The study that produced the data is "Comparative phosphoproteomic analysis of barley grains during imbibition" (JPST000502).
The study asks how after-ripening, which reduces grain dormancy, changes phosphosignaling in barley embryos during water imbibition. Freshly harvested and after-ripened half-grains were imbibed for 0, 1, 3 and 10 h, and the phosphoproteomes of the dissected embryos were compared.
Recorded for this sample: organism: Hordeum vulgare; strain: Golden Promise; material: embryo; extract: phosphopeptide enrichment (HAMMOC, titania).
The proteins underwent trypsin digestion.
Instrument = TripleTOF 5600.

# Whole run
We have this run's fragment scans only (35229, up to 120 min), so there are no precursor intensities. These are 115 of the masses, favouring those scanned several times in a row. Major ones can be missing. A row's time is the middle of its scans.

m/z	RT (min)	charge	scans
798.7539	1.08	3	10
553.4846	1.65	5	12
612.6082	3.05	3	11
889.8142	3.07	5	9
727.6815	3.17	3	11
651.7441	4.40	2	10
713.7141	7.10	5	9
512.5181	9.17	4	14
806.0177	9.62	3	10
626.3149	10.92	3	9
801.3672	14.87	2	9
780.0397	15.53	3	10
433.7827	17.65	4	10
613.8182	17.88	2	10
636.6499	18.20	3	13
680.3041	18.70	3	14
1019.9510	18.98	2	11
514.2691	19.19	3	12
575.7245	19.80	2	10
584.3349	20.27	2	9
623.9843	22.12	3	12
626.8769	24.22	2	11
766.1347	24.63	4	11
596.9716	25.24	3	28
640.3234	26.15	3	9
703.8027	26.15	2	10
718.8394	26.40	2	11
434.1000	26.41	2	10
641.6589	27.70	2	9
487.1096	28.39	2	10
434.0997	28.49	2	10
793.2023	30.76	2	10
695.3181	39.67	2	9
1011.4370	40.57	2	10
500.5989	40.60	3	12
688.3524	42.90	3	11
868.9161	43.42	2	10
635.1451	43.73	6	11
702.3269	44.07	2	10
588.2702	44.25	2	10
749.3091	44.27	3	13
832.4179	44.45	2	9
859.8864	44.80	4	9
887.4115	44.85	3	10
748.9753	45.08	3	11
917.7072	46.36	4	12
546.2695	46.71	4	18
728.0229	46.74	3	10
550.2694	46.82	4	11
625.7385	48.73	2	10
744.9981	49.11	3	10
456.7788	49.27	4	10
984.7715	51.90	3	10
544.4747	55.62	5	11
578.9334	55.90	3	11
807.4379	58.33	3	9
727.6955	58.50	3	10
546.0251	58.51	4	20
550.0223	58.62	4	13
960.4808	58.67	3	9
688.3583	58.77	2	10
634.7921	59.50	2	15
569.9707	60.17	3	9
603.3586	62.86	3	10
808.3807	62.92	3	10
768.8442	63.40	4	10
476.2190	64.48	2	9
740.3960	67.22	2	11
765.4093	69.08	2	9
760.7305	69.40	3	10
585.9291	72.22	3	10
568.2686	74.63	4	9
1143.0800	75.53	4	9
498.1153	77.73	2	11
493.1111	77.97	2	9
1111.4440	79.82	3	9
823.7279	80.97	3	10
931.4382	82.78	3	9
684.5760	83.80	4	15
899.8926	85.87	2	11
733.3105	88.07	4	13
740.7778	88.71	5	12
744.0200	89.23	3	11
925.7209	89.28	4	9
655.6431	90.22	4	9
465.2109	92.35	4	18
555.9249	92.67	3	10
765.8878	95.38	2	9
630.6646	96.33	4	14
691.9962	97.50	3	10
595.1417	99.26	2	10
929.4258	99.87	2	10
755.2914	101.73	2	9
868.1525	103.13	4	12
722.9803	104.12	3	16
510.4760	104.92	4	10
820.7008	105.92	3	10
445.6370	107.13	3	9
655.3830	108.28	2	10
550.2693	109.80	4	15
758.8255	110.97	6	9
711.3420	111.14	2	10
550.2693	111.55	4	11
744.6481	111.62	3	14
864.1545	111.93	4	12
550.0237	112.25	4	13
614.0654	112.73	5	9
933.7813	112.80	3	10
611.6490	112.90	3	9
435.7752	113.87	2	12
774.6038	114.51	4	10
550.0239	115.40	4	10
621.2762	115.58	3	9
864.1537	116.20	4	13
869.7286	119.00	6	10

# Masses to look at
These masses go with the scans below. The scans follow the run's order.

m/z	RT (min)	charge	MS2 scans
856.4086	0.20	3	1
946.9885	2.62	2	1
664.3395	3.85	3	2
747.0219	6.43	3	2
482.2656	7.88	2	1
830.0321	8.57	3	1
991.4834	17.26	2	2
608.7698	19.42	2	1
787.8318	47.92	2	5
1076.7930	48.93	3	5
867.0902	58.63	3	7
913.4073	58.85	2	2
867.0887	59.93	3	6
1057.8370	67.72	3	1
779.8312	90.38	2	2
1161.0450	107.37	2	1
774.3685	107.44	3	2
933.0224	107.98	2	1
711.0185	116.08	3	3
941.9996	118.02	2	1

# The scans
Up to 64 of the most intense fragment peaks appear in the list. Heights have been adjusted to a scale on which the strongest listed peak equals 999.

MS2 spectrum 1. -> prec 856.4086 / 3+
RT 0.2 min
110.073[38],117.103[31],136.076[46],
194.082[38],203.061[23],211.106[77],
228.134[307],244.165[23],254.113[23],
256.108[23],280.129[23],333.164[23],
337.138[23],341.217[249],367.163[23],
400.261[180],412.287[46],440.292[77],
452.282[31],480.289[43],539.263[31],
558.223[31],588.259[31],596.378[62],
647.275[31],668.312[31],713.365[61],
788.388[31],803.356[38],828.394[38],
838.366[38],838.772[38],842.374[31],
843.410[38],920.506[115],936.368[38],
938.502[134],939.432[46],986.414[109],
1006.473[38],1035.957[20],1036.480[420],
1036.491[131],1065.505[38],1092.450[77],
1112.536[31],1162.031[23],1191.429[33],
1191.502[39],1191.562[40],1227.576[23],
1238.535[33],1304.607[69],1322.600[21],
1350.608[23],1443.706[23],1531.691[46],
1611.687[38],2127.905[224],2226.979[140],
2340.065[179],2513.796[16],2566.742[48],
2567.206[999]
Annotated peaks:
- y3, 400.26
- y5, 668.31
- y7, 842.37
- y8, 939.43
- y9, 1036.48
- y11, 1238.54
- y16, 1611.69
- y20^2+, 986.41
- y21^2+, 1035.96
- y22, 2127.91
- y23, 2226.98
- y24, 2340.07
- b2, 228.13
- b3, 341.22
- b4, 440.29
- b6, 596.38
- y12-98, 1227.58
- y24-17^2+, 1162.03
- b2-17, 211.11
- b5-17, 480.29
- b10-18, 938.50
- precursor, 2567.21
Possible identities:
* VQLVGVDSSAAGSASSDPPSSST[Phospho]PRK [more likely than not, 80%]
* VQLVGVDSSAAGSASSDPPSSS[Phospho]TPRK [less likely, 20%]

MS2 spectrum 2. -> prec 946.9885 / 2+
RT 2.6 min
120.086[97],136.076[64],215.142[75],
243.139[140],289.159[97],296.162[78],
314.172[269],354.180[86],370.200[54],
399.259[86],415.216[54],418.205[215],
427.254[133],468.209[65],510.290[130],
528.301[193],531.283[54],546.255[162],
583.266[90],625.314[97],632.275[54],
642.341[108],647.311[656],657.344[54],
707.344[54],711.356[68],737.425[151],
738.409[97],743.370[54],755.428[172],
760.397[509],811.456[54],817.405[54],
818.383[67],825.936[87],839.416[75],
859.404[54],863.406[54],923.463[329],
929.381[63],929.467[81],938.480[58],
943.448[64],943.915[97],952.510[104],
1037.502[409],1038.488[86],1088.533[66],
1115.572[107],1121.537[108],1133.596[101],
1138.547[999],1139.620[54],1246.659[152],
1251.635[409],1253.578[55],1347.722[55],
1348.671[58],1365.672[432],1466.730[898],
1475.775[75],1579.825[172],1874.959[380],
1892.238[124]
Annotated peaks:
- y2, 289.16
- y3, 418.21
- y4, 546.26
- y5, 647.31
- y6, 760.40
- y7, 923.46
- y8, 1037.50
- y9, 1138.55
- y10, 1251.64
- y11, 1365.67
- y12, 1466.73
- y13, 1579.83
- y14^2+, 825.94
- b3, 314.17
- b4, 427.25
- b5, 528.30
- b6, 642.34
- b7, 755.43
- b10, 1133.60
- b11, 1246.66
- b12, 1347.72
- b13, 1475.78
- y6-17, 743.37
- y9-17, 1121.54
- y11-17, 1348.67
- y14-17^2+, 817.41
- b3-18, 296.16
- b5-18, 510.29
- b6-17, 625.31
- b7-18, 737.43
- b7-17, 738.41
- b9-18, 952.51
- b10-18, 1115.57
- a2, 215.14
- a4, 399.26
- precursor-17^2+, 938.48
- immonium Y, 136.08
Possible identities:
* ELAITNLTNYLTQENR [almost certain, 99%]

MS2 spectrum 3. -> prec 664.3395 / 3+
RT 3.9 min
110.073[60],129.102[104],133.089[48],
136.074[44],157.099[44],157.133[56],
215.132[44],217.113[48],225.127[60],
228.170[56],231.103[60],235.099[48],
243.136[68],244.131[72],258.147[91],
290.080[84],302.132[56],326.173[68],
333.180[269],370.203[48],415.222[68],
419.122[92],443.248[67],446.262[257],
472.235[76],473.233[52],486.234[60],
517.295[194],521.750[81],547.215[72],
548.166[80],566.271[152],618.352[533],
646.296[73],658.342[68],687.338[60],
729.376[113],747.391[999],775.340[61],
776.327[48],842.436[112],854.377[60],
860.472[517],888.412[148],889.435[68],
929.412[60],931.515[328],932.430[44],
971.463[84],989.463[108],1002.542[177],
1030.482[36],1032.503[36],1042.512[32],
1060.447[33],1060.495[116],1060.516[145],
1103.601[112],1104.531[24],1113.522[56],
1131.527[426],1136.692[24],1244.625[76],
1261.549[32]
Annotated peaks:
- y3, 333.18
- y4, 446.26
- y5, 517.30
- y6, 618.35
- y7, 747.39
- y8, 860.47
- y9, 931.52
- y10, 1002.54
- y11, 1103.60
- b2, 228.17
- b5, 646.30
- b6, 775.34
- b7, 888.41
- b8, 989.46
- b9, 1060.50
- b10, 1131.53
- b10^2+, 566.27
- b11, 1244.63
- b12^2+, 687.34
- y1-18, 129.10
- y2-18, 258.15
- y7-18, 729.38
- b8-18, 971.46
- b8-18^2+, 486.23
- b9-18^2+, 521.75
- b10-18, 1113.52
- a9, 1032.50
- precursor-18^3+, 658.34
- EL internal, 243.14
- TAA internal, 244.13
- C[Carbamidomethyl]E internal, 290.08
- ELTA internal, 415.22
- C[Carbamidomethyl]EE internal, 419.12
- C[Carbamidomethyl]EEE internal, 548.17
Possible identities:
* VKC[Carbamidomethyl]EEELTAAIETALGEK [almost certain, 99%]

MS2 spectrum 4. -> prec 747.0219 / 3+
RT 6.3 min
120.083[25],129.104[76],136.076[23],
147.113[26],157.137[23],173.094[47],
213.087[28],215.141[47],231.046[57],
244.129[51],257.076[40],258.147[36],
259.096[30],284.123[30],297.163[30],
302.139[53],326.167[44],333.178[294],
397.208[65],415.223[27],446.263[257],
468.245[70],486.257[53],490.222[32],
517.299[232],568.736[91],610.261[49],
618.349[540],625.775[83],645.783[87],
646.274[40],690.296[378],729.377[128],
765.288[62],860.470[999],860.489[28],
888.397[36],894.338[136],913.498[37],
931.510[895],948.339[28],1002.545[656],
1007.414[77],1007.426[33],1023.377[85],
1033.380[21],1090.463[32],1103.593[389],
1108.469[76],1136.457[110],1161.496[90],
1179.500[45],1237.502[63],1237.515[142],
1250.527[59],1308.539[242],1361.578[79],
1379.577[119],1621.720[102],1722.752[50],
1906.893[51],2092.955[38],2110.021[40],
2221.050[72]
Relative to scan 3, the neutral mass is about 248.05 Da heavier. Recurring here: scan 3's y3, y4, y5, y6, y8, y9, y10 and y11. Moved by the same mass: scan 3's b5 to 894.34, b6 to 1023.38, b7 to 1136.46, b8 to 1237.50, b9 to 1308.54.
Annotated peaks:
- y1, 147.11
- y3, 333.18
- y4, 446.26
- y5, 517.30
- y6, 618.35
- y8, 860.47
- y9, 931.51
- y10, 1002.55
- y11, 1103.59
- b4, 765.29
- b5, 894.34
- b6, 1023.38
- b7, 1136.46
- b7^2+, 568.74
- b8, 1237.50
- b9, 1308.54
- b10, 1379.58
- b10^2+, 690.30
- b12, 1621.72
- b13, 1722.75
- b15, 1906.89
- b17, 2092.96
- y1-18, 129.10
- y2-18, 258.15
- y7-18, 729.38
- y9-18, 913.50
- b8-18^2+, 610.26
- b9-18^2+, 645.78
- b9-17^2+, 646.27
- b10-18, 1361.58
- b14-18^2+, 888.40
- a7, 1108.47
- LT internal, 215.14
- TAA internal, 244.13
- ELTA internal, 415.22
Possible identities:
* VKC[Glutathione]EEELTAAIETALGEK [highly likely, 85%]

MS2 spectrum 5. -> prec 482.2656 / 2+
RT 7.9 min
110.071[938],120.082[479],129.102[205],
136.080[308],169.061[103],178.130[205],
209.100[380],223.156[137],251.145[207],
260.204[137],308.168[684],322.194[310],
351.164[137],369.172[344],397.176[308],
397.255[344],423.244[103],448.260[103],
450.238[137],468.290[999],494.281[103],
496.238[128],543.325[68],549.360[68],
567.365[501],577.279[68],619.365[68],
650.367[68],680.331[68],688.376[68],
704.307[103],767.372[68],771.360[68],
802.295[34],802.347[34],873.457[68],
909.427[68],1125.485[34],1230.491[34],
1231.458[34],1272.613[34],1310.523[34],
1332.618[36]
Annotated peaks:
- y3, 397.26
- y4, 468.29
- y5, 567.37
- b2, 169.06
- b4, 397.18
- b5, 496.24
- y1-18, 129.10
- immonium H, 110.07
Possible identities:
* [Gln->pyro-Glu]-QGDLVAHIK [highly likely, 95%]

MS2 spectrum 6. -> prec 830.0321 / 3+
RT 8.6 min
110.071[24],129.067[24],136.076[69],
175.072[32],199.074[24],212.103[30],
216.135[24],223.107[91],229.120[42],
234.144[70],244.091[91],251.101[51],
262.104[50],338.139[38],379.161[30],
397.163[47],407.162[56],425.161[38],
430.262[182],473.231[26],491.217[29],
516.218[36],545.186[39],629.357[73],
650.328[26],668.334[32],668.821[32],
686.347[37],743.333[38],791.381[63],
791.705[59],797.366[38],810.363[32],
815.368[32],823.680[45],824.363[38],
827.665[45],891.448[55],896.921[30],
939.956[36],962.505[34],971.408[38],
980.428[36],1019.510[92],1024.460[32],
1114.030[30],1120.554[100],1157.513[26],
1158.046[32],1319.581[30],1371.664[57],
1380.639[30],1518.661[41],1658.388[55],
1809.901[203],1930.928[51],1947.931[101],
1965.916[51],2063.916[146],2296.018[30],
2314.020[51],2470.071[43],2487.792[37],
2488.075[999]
Annotated peaks:
- y2, 234.14
- y4, 430.26
- y6, 629.36
- y8, 891.45
- y9, 962.51
- y10, 1019.51
- y11, 1120.55
- y13, 1371.66
- y13^2+, 686.35
- y17, 1809.90
- y19, 2063.92
- y21, 2314.02
- y21^2+, 1157.51
- b2, 175.07
- b3, 262.10
- b4, 425.16
- y2-18, 216.14
- y9-17^2+, 473.23
- y15-17^2+, 791.38
- y17-17^2+, 896.92
- y18-98^2+, 939.96
- y18-17^2+, 980.43
- y19-98, 1965.92
- y21-18, 2296.02
- b3-18, 244.09
- b4-18, 407.16
- precursor-98^3+, 797.37
- precursor-17^3+, 824.36
- precursor, 2488.08
- GA internal, 129.07
- PN internal, 212.10
- SY-28 internal, 223.11
- SY internal, 251.10
- immonium H, 110.07
- immonium Y, 136.08
Possible identities:
* SSSYSS[Phospho]PNNLNHTGAFDAQPVSK [almost certain, 98%]

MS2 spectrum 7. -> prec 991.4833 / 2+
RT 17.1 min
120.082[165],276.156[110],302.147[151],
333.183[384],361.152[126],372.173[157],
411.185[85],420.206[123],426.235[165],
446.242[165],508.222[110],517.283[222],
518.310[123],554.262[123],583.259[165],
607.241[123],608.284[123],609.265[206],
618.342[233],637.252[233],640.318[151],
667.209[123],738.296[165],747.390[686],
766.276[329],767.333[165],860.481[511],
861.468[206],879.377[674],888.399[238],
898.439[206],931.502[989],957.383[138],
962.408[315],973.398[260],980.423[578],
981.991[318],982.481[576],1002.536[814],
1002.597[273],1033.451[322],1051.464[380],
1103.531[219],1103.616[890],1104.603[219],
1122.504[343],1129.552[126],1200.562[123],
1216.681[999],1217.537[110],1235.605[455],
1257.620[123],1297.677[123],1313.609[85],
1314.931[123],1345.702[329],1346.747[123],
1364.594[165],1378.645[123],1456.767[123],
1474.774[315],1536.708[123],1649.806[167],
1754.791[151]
Relative to scan 3, this peptide measures about 9.04 Da lighter. Recurring here: scan 3's y3, y6, y7, y8, y9, y10 and y11. Moved by the same mass: scan 3's b5 to 637.25, b7 to 879.38, b8 to 980.42, b9 to 1051.46, b10 to 1122.50.
Annotated peaks:
- y2, 276.16
- y3, 333.18
- y6, 618.34
- y7, 747.39
- y8, 860.48
- y9, 931.50
- y10, 1002.54
- y11, 1103.62
- y12, 1216.68
- y13, 1345.70
- y14, 1474.77
- y16, 1754.79
- b5, 637.25
- b7, 879.38
- b8, 980.42
- b9, 1051.46
- b10, 1122.50
- b11, 1235.61
- b14, 1536.71
- b15, 1649.81
- y14-18, 1456.77
- b3-18, 361.15
- b8-18, 962.41
- b9-18, 1033.45
- precursor-18^2+, 982.48
Possible identities:
* VKC[Trioxidation]EEELTAAIETALGEK [highly likely, 90%]

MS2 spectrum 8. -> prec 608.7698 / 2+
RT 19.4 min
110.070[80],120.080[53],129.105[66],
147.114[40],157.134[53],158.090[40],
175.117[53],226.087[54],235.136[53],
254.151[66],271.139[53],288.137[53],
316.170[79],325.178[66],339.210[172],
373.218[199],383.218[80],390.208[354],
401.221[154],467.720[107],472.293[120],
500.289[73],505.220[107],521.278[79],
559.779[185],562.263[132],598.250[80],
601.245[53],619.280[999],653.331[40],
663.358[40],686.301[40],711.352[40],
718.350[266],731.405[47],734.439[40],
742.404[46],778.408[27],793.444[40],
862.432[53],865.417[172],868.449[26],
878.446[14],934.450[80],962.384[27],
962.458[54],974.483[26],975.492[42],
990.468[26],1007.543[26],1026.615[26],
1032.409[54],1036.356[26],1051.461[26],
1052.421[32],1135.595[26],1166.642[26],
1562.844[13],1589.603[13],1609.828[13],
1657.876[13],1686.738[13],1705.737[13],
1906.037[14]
Annotated peaks: nothing assigned
Possible identities: no reliable match

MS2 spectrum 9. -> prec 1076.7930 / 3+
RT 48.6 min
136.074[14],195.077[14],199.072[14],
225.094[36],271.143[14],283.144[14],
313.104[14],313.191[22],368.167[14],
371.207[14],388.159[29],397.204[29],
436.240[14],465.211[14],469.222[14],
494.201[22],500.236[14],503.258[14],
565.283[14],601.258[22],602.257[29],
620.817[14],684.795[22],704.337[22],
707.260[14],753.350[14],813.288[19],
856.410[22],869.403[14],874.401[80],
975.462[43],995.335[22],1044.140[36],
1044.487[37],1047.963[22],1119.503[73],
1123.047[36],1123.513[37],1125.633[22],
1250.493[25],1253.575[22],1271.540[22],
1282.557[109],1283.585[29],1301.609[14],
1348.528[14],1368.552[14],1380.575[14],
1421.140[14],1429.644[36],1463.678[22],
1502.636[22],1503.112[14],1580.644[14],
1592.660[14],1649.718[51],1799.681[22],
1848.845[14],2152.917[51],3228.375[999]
Annotated peaks:
- y3, 397.20
- y7, 874.40
- y8, 975.46
- y10, 1119.50
- y11, 1282.56
- y12, 1429.64
- y14, 1649.72
- y27^2+, 1502.64
- b2, 225.09
- b3, 388.16
- y7-18, 856.41
- y9-18, 1044.49
- b14-98^2+, 684.80
- b18-98, 1848.85
- precursor-98^3+, 1044.14
- immonium Y, 136.07
Possible identities:
* SHYGGVSES[Phospho]PPSNSIGYFYGSTPENHSYK [about even, 45%]
* SHYGGVSESPPSNS[Phospho]IGYFYGSTPENHSYK [less likely, 15%]
* SHYGGVSESPPS[Phospho]NSIGYFYGSTPENHSYK [less likely, 15%]
* SHYGGVS[Phospho]ESPPSNSIGYFYGSTPENHSYK [less likely, 15%]

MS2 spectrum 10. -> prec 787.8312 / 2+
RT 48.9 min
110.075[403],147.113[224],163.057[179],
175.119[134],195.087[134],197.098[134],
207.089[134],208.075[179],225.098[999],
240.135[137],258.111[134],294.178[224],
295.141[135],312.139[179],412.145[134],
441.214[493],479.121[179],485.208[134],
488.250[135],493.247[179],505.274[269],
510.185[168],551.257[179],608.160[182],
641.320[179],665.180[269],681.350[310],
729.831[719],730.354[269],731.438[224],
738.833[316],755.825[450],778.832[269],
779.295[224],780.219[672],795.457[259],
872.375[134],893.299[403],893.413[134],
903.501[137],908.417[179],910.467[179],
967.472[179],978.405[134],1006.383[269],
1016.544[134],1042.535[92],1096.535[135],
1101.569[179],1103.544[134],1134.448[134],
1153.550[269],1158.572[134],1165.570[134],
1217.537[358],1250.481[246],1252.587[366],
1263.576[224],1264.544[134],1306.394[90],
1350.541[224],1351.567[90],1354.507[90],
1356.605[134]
Annotated peaks:
- y1, 147.11
- y2, 294.18
- y3, 441.21
- y6, 795.46
- y7, 910.47
- y9, 1096.54
- y11, 1350.54
- b2, 225.10
- b4, 479.12
- b5, 608.16
- b6, 665.18
- b7, 780.22
- b8, 893.30
- b9, 1006.38
- b10, 1134.45
- y4-64, 505.27
- y6-64, 731.44
- y10-98, 1165.57
- y11-98, 1252.59
- b2-18, 207.09
- b5-98, 510.19
- b9-98, 908.42
- precursor-98^2+, 738.83
- precursor-64^2+, 755.83
- precursor-18^2+, 778.83
Possible identities:
* SHSS[Phospho]EGDLLQM[Oxidation]FK [about even, 55%]
* SHS[Phospho]SEGDLLQM[Oxidation]FK [about even, 40%]

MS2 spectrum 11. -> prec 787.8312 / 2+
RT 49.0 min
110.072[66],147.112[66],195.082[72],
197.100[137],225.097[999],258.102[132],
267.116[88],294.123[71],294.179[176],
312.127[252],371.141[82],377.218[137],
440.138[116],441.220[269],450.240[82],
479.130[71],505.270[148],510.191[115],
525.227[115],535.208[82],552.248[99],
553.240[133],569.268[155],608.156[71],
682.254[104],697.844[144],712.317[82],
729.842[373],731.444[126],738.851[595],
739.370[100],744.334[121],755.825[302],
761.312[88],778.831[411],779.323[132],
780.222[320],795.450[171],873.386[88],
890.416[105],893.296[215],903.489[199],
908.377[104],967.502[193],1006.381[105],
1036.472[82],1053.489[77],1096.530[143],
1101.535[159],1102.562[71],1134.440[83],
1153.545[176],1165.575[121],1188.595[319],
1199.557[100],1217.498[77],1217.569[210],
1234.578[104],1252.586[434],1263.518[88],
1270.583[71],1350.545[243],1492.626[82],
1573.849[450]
Annotated peaks:
- y1, 147.11
- y2, 294.18
- y3, 441.22
- y4, 569.27
- y6, 795.45
- y8, 967.50
- y9, 1096.53
- y10, 1263.52
- y11, 1350.55
- b2, 225.10
- b3, 312.13
- b4, 479.13
- b5, 608.16
- b7, 780.22
- b8, 893.30
- b9, 1006.38
- b10, 1134.44
- y3-64, 377.22
- y4-64, 505.27
- y4-17, 552.25
- y6-64, 731.44
- y8-64, 903.49
- y10-98, 1165.58
- y11-98, 1252.59
- b3-18, 294.12
- b5-98, 510.19
- b7-98, 682.25
- b10-98, 1036.47
- a2, 197.10
- precursor-98^2+, 738.85
- precursor-64^2+, 755.83
- precursor-18^2+, 778.83
- precursor-17^2+, 779.32
- immonium H, 110.07
Possible identities:
* SHSS[Phospho]EGDLLQM[Oxidation]FK [almost certain, 98%]

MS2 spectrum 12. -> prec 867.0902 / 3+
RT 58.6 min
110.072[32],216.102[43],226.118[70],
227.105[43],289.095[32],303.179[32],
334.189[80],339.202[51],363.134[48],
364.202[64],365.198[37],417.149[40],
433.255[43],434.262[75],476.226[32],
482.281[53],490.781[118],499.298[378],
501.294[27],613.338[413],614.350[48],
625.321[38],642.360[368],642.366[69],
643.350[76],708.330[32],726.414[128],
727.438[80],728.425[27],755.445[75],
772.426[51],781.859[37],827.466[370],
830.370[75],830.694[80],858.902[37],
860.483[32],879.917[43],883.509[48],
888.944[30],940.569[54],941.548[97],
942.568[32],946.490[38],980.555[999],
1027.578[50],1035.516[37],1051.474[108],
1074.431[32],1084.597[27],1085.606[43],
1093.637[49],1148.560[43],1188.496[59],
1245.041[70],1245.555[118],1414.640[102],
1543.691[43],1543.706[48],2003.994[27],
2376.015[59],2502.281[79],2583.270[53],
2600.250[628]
Annotated peaks:
- y2, 303.18
- y4, 499.30
- y5, 613.34
- y6, 726.41
- y7, 827.47
- y8, 940.57
- y9, 1027.58
- y10, 1084.60
- b3, 334.19
- b4, 433.26
- b7, 772.43
- b9, 946.49
- b18^2+, 830.37
- y4-17, 482.28
- immonium H, 110.07
Possible identities:
* PVHVPELSSGGSGSGS[Phospho]GSLTLNPVQR [about even, 40%]
* PVHVPELSSGGSGS[Phospho]GSGSLTLNPVQR [less likely, 30%]
* PVHVPELSSGGS[Phospho]GSGSGSLTLNPVQR [less likely, 20%]

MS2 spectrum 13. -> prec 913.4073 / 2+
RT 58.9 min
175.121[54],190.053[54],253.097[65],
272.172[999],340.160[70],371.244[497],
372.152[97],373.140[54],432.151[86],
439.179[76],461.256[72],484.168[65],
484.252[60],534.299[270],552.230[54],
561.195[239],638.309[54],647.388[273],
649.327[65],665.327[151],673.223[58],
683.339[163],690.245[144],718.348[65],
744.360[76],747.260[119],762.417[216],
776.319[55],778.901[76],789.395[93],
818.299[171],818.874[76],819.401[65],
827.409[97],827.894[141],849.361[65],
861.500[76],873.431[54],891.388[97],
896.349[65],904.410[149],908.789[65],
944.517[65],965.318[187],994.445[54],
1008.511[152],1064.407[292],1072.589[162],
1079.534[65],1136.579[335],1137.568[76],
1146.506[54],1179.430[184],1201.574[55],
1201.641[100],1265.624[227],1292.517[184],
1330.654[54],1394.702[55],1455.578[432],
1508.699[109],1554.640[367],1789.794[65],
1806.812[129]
Annotated peaks:
- y1, 175.12
- y2, 272.17
- y3, 371.24
- y4, 534.30
- y5, 647.39
- y6, 762.42
- y7, 861.50
- y8, 1008.51
- y10, 1136.58
- y11, 1265.62
- y13, 1508.70
- y14^2+, 818.87
- b1, 190.05
- b3, 432.15
- b4, 561.20
- b5, 690.25
- b6, 747.26
- b7, 818.30
- b8, 965.32
- b9, 1064.41
- b10, 1179.43
- b11, 1292.52
- b12, 1455.58
- b13, 1554.64
- y8-64, 944.52
- b5-17, 673.22
- precursor-18^2+, 904.41
- QNE internal, 372.15
Possible identities:
* [Acetyl]-M[Oxidation]QNEEGAM[Oxidation]VDLYVPR [almost certain, 99%]

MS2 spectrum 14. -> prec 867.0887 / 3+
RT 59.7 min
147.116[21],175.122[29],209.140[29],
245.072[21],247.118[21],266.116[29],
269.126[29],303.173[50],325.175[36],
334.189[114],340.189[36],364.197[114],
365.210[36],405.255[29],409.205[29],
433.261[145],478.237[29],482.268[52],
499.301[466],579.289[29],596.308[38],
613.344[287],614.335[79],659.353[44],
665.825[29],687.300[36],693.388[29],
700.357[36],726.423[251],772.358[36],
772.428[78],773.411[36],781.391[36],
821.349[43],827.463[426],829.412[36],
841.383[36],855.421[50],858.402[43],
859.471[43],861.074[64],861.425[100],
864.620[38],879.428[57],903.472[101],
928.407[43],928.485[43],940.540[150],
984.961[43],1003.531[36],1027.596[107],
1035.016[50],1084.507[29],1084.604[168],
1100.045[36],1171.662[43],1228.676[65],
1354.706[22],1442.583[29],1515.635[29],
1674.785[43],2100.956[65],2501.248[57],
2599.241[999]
Annotated peaks:
- y1, 175.12
- y2, 303.17
- y4, 499.30
- y5, 613.34
- y6, 726.42
- y7, 827.46
- y8, 940.54
- y9, 1027.60
- y10, 1084.60
- y11, 1171.66
- y12, 1228.68
- b3, 334.19
- b4, 433.26
- b6, 659.35
- b7, 772.43
- b8, 859.47
- b10, 1003.53
- b16, 1515.64
- b22, 2100.96
- y4-17, 482.27
- y5-17, 596.31
- y14-98, 1354.71
- y22-98^2+, 1035.02
- b9-18, 928.49
- b15-98^2+, 665.83
- b18-18^2+, 821.35
- b19-98, 1674.79
- b20-18^2+, 928.41
- b21-18^2+, 984.96
- b24-98^2+, 1100.05
- precursor-18^3+, 861.07
- precursor-17^3+, 861.43
- PEL internal, 340.19
Possible identities:
* PVHVPELSSGGSGS[Phospho]GSGSLTLNPVQR [about even, 50%]
* PVHVPELSSGGS[Phospho]GSGSGSLTLNPVQR [about even, 45%]

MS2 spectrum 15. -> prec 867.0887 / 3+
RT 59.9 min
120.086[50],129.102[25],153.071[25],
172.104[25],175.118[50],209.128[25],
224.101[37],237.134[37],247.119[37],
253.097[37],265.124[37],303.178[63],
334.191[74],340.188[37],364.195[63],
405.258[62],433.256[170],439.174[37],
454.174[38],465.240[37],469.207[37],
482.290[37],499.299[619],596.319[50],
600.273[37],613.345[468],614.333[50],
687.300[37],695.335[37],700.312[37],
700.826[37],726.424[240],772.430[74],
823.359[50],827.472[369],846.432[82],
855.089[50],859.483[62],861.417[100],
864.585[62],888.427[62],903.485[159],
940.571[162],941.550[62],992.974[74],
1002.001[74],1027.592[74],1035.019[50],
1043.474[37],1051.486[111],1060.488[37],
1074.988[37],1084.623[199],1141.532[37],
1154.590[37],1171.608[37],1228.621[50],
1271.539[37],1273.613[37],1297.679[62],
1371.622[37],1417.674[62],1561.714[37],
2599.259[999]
Annotated peaks:
- y1, 175.12
- y2, 303.18
- y4, 499.30
- y5, 613.35
- y6, 726.42
- y7, 827.47
- y8, 940.57
- y9, 1027.59
- y10, 1084.62
- b3, 334.19
- b4, 433.26
- b7, 772.43
- b8, 859.48
- y5-17, 596.32
- y13-98, 1297.68
- y22-98^2+, 1035.02
- y22-18^2+, 1074.99
- b14-98, 1273.61
- b16-98, 1417.67
- b18-98, 1561.71
- b20-98^2+, 888.43
- b22-98^2+, 1002.00
- a4, 405.26
- precursor-17^3+, 861.42
- precursor, 2599.26
- VH internal, 237.13
- PEL internal, 340.19
Possible identities:
* PVHVPELSSGGSGS[Phospho]GSGSLTLNPVQR [about even, 40%]
* PVHVPELSSGGSGSGS[Phospho]GSLTLNPVQR [less likely, 30%]
* PVHVPELSSGGS[Phospho]GSGSGSLTLNPVQR [less likely, 15%]
* PVHVPELSS[Phospho]GGSGSGSGSLTLNPVQR [less likely, 10%]

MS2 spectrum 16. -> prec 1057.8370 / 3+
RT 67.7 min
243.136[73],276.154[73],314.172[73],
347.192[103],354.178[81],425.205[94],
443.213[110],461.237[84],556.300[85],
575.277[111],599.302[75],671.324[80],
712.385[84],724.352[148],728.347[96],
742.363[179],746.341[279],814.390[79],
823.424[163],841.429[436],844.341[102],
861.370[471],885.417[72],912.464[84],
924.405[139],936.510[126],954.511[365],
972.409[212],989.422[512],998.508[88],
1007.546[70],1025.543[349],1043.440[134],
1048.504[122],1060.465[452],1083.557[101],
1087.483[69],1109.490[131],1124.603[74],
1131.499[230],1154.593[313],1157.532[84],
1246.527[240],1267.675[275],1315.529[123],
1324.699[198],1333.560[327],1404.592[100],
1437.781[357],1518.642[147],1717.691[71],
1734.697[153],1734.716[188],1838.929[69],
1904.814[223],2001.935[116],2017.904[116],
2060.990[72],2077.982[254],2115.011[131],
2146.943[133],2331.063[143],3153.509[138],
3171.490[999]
Annotated peaks:
- y2, 276.15
- y3, 347.19
- y4, 461.24
- y5, 575.28
- y7, 746.34
- y8, 861.37
- y9, 989.42
- y10, 1060.47
- y11, 1131.50
- y12, 1246.53
- y13, 1333.56
- y14, 1404.59
- y15, 1518.64
- y17, 1734.72
- y18^2+, 924.41
- y19, 1904.81
- y20, 2017.90
- y21, 2146.94
- y22^2+, 1109.49
- y23, 2331.06
- b2, 243.14
- b3, 314.17
- b4, 443.21
- b5, 556.30
- b6, 671.32
- b7, 742.36
- b8, 841.43
- b9, 954.51
- b10, 1025.54
- b11, 1154.59
- b12, 1267.68
- b13, 1324.70
- b14, 1437.78
- b18, 1838.93
- y8-17, 844.34
- y9-17, 972.41
- y10-17, 1043.44
- y17-17, 1717.69
- y23-17^2+, 1157.53
- b4-18, 425.21
- b7-18, 724.35
- b8-18, 823.42
- b9-18, 936.51
- b10-18, 1007.55
- precursor, 3171.49
Possible identities:
* ELAELDAVLAELGISENASDAAQDGNNNAEK [almost certain, 99%]

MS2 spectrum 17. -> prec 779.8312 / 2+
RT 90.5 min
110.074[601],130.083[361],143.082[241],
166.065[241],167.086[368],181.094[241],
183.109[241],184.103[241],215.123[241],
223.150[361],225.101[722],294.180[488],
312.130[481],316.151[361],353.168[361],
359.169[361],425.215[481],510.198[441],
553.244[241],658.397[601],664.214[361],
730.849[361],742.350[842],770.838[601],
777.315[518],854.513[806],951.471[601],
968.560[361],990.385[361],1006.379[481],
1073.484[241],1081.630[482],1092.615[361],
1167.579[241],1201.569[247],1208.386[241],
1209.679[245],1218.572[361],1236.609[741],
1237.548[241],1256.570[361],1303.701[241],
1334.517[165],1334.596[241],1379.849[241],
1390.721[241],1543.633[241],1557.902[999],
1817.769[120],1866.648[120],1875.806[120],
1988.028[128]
Compared with scan 11, this peptide measures about 16.00 Da lighter. Recurring here: scan 11's b2, b3, b9 and y2. Moved by the same mass: scan 11's y3 to 425.22.
Annotated peaks:
- y2, 294.18
- y3, 425.22
- y11, 1334.60
- b2, 225.10
- b3, 312.13
- b9, 1006.38
- y11-98, 1236.61
- b5-98, 510.20
- precursor-98^2+, 730.85
- precursor-18^2+, 770.84
Possible identities:
* SHSS[Phospho]EGDLLQMFK [more likely than not, 80%]
* SHS[Phospho]SEGDLLQMFK [less likely, 15%]

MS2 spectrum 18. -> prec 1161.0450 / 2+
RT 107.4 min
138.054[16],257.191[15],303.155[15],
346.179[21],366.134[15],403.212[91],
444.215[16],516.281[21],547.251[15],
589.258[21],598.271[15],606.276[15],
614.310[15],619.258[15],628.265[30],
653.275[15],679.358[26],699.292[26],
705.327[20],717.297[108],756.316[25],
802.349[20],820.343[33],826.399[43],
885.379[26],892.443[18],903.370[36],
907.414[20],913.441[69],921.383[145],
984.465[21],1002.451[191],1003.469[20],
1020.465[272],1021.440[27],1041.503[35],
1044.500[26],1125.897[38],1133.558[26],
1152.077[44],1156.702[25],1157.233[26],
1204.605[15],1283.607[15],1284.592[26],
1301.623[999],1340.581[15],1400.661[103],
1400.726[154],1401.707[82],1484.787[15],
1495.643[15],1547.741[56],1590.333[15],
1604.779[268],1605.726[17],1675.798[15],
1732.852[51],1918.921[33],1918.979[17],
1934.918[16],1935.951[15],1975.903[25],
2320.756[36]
Annotated peaks:
- y4, 346.18
- y5, 403.21
- y6, 516.28
- y7, 679.36
- y9, 913.44
- y10, 1041.50
- y12, 1301.62
- y14, 1547.74
- y15, 1604.78
- y16, 1675.80
- y17, 1732.85
- y19, 1934.92
- y20^2+, 1003.47
- b6, 589.26
- b8, 717.30
- b10, 921.38
- b11, 1020.47
- b15, 1495.64
- b18, 1918.92
- b19, 1975.90
- y12-18, 1283.61
- y12-17, 1284.59
- b7-18, 628.27
- b8-18, 699.29
- b9-18, 756.32
- b10-18, 903.37
- b11-18, 1002.45
Possible identities:
* SIDASDGAGFVPYQSFYLGGGGR [almost certain, 99%]

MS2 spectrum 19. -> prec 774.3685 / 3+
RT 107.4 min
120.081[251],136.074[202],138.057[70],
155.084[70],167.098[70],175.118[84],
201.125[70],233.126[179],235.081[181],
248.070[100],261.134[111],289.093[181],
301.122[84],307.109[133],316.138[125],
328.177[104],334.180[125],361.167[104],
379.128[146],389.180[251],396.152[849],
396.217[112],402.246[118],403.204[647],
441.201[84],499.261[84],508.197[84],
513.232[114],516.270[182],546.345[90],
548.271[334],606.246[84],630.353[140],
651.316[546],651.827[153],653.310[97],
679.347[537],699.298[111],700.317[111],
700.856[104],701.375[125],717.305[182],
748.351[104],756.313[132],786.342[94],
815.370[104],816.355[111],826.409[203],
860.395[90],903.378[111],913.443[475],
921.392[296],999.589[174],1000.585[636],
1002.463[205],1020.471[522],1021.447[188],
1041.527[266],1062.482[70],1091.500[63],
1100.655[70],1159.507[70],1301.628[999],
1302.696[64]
The same neutral mass as scan 18, at another charge and at about the same time. The peaks in common include scan 18's b8, b10, b11, y5, y7, y9, y10 and y12.
Annotated peaks:
- y1, 175.12
- y5, 403.20
- y7, 679.35
- y8, 826.41
- y9, 913.44
- y10, 1041.53
- y12, 1301.63
- y12^2+, 651.32
- y13^2+, 700.86
- b2, 201.13
- b8, 717.31
- b10, 921.39
- b11, 1020.47
- y6-17, 499.26
- b8-18, 699.30
- b9-18, 756.31
- b10-18, 903.38
- b11-18, 1002.46
- PYQ internal, 389.18
- PYQSFY internal, 786.34
- immonium F, 120.08
- immonium Y, 136.07
Possible identities:
* SIDASDGAGFVPYQSFYLGGGGR [highly likely, 90%]

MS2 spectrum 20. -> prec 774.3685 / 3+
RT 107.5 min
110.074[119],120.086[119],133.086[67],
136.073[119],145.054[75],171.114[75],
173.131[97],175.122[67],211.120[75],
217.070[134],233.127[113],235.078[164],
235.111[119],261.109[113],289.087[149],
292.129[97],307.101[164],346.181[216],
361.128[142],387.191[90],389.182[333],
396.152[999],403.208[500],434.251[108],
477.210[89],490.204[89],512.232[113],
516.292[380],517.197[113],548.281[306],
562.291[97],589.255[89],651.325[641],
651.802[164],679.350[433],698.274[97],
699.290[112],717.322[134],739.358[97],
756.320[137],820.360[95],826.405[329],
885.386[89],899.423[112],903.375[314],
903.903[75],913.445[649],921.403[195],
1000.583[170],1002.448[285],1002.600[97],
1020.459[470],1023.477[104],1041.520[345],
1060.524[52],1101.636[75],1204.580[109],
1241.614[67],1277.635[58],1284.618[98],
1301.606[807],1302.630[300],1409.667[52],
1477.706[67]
The same precursor as scan 19 and at about the same time. Shared peaks include scan 19's y1, y5, y7, y8, y9, y10, y12 and y12^2+.
Annotated peaks:
- y1, 175.12
- y4, 346.18
- y5, 403.21
- y6, 516.29
- y7, 679.35
- y8, 826.41
- y9, 913.45
- y10, 1041.52
- y11, 1204.58
- y12, 1301.61
- y12^2+, 651.33
- b4, 387.19
- b6, 589.26
- b8, 717.32
- b10, 921.40
- b11, 1020.46
- y12-17, 1284.62
- b8-18, 699.29
- b9-18, 756.32
- b10-18, 903.38
- b11-18, 1002.45
- a2, 173.13
- LG internal, 171.11
- SF internal, 235.11
- YQ internal, 292.13
- PYQ internal, 389.18
Possible identities:
* SIDASDGAGFVPYQSFYLGGGGR [almost certain, 99%]

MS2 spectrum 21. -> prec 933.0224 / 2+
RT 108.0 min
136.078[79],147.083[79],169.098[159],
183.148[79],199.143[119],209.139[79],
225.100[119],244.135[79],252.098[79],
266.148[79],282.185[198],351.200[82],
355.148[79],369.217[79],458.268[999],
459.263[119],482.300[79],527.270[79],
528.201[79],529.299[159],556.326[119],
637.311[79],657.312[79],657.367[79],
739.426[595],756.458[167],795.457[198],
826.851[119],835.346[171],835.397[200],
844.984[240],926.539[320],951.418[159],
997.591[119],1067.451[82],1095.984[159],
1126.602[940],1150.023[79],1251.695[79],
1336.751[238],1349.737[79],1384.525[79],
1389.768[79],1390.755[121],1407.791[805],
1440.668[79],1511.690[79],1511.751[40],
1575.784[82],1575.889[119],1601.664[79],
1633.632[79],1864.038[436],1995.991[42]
Annotated peaks:
- y5, 458.27
- y6, 529.30
- y8, 739.43
- b2, 199.14
- b10, 926.54
- b12, 1126.60
- b14, 1336.75
- b15, 1407.79
- b17, 1575.89
- b15-18, 1389.77
- b15-17, 1390.76
- AP internal, 169.10
- PALS internal, 369.22
Possible identities:
* VVVLNSGSGIAEPLAPALSA [highly likely, 90%]

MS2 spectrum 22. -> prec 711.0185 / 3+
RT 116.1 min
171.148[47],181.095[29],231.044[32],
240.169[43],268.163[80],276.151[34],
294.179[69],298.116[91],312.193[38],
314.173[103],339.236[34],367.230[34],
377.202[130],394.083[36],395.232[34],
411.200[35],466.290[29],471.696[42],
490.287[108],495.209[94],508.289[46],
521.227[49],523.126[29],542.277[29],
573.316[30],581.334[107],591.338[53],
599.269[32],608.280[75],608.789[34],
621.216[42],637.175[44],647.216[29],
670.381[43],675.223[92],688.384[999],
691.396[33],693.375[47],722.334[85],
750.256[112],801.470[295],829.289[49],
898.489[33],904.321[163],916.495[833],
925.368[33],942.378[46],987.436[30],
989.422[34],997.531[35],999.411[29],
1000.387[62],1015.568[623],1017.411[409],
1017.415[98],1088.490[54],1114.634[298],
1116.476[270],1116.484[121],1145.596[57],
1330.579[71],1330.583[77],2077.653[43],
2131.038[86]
Annotated peaks:
- y2, 276.15
- y3, 377.20
- y4, 490.29
- y5, 591.34
- y6, 688.38
- y7, 801.47
- y8, 916.50
- y9, 1015.57
- y9^2+, 508.29
- y10, 1114.63
- y13^2+, 691.40
- b2, 523.13
- b3, 637.18
- b4, 750.26
- b6, 904.32
- b7, 1017.41
- b8, 1116.48
- b10, 1330.58
- y5-18, 573.32
- y6-18, 670.38
- y8-18, 898.49
- b5-18, 829.29
- b7-18, 999.41
- b7-17, 1000.39
- a7, 989.42
- a8, 1088.49
- precursor, 2131.04
- LPG internal, 268.16
- LPT-18 internal, 294.18
- LPT internal, 312.19
- VVD internal, 314.17
Possible identities:
* NC[Glutathione]NLPGIVVDLPTLTEK [highly likely, 90%]

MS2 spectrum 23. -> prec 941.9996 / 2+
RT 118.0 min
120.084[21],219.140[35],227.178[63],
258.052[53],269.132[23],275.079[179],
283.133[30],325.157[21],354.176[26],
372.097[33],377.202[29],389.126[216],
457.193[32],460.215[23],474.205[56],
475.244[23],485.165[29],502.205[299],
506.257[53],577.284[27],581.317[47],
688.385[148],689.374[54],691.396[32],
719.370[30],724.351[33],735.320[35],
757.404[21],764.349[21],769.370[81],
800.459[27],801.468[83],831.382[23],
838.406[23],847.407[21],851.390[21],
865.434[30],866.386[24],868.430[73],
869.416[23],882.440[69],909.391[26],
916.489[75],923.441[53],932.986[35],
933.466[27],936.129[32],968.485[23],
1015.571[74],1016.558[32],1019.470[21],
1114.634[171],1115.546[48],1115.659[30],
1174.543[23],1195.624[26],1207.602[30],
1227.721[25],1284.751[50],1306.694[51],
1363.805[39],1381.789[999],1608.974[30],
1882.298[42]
Relative to scan 22, this peptide measures about 248.05 Da lighter. The peaks in common include scan 22's y3, y6, y7, y8, y9, y10 and y13^2+. Moved by the same mass: that scan's b2 to 275.08, b3 to 389.13, b4 to 502.21, b7 to 769.37, b8 to 868.43.
Annotated peaks:
- y3, 377.20
- y6, 688.39
- y7, 801.47
- y8, 916.49
- y9, 1015.57
- y10, 1114.63
- y11, 1227.72
- y12, 1284.75
- y13, 1381.79
- y13^2+, 691.40
- b2, 275.08
- b3, 389.13
- b4, 502.21
- b7, 769.37
- b8, 868.43
- b11, 1195.62
- b2-17, 258.05
- b3-17, 372.10
- precursor-18^2+, 932.99
Possible identities:
* NC[Carbamidomethyl]NLPGIVVDLPTLTEK [almost certain, 99%]

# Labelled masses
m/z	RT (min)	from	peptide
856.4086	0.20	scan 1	VQLVGVDSSAAGSASSDPPSSST[Phospho]PRK (site uncertain)
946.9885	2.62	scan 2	ELAITNLTNYLTQENR
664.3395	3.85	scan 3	VKC[Carbamidomethyl]EEELTAAIETALGEK
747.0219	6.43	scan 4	VKC[Glutathione]EEELTAAIETALGEK
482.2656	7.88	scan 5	[Gln->pyro-Glu]-QGDLVAHIK
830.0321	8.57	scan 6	SSSYSS[Phospho]PNNLNHTGAFDAQPVSK
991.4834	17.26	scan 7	VKC[Trioxidation]EEELTAAIETALGEK
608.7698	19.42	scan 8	unassigned
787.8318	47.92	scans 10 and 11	SHSS[Phospho]EGDLLQM[Oxidation]FK
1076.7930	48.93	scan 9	SHYGGVSES[Phospho]PPSNSIGYFYGSTPENHSYK (site uncertain)
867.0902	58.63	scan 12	PVHVPELSSGGSGSGS[Phospho]GSLTLNPVQR (site uncertain)
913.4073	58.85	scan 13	[Acetyl]-M[Oxidation]QNEEGAM[Oxidation]VDLYVPR
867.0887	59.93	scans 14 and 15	PVHVPELSSGGSGS[Phospho]GSGSLTLNPVQR (site uncertain)
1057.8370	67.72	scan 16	ELAELDAVLAELGISENASDAAQDGNNNAEK
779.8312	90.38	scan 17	SHSS[Phospho]EGDLLQMFK (site uncertain)
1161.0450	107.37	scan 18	SIDASDGAGFVPYQSFYLGGGGR
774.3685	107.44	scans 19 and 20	SIDASDGAGFVPYQSFYLGGGGR
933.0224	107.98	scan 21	VVVLNSGSGIAEPLAPALSA
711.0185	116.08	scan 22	NC[Glutathione]NLPGIVVDLPTLTEK
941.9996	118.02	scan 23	NC[Carbamidomethyl]NLPGIVVDLPTLTEK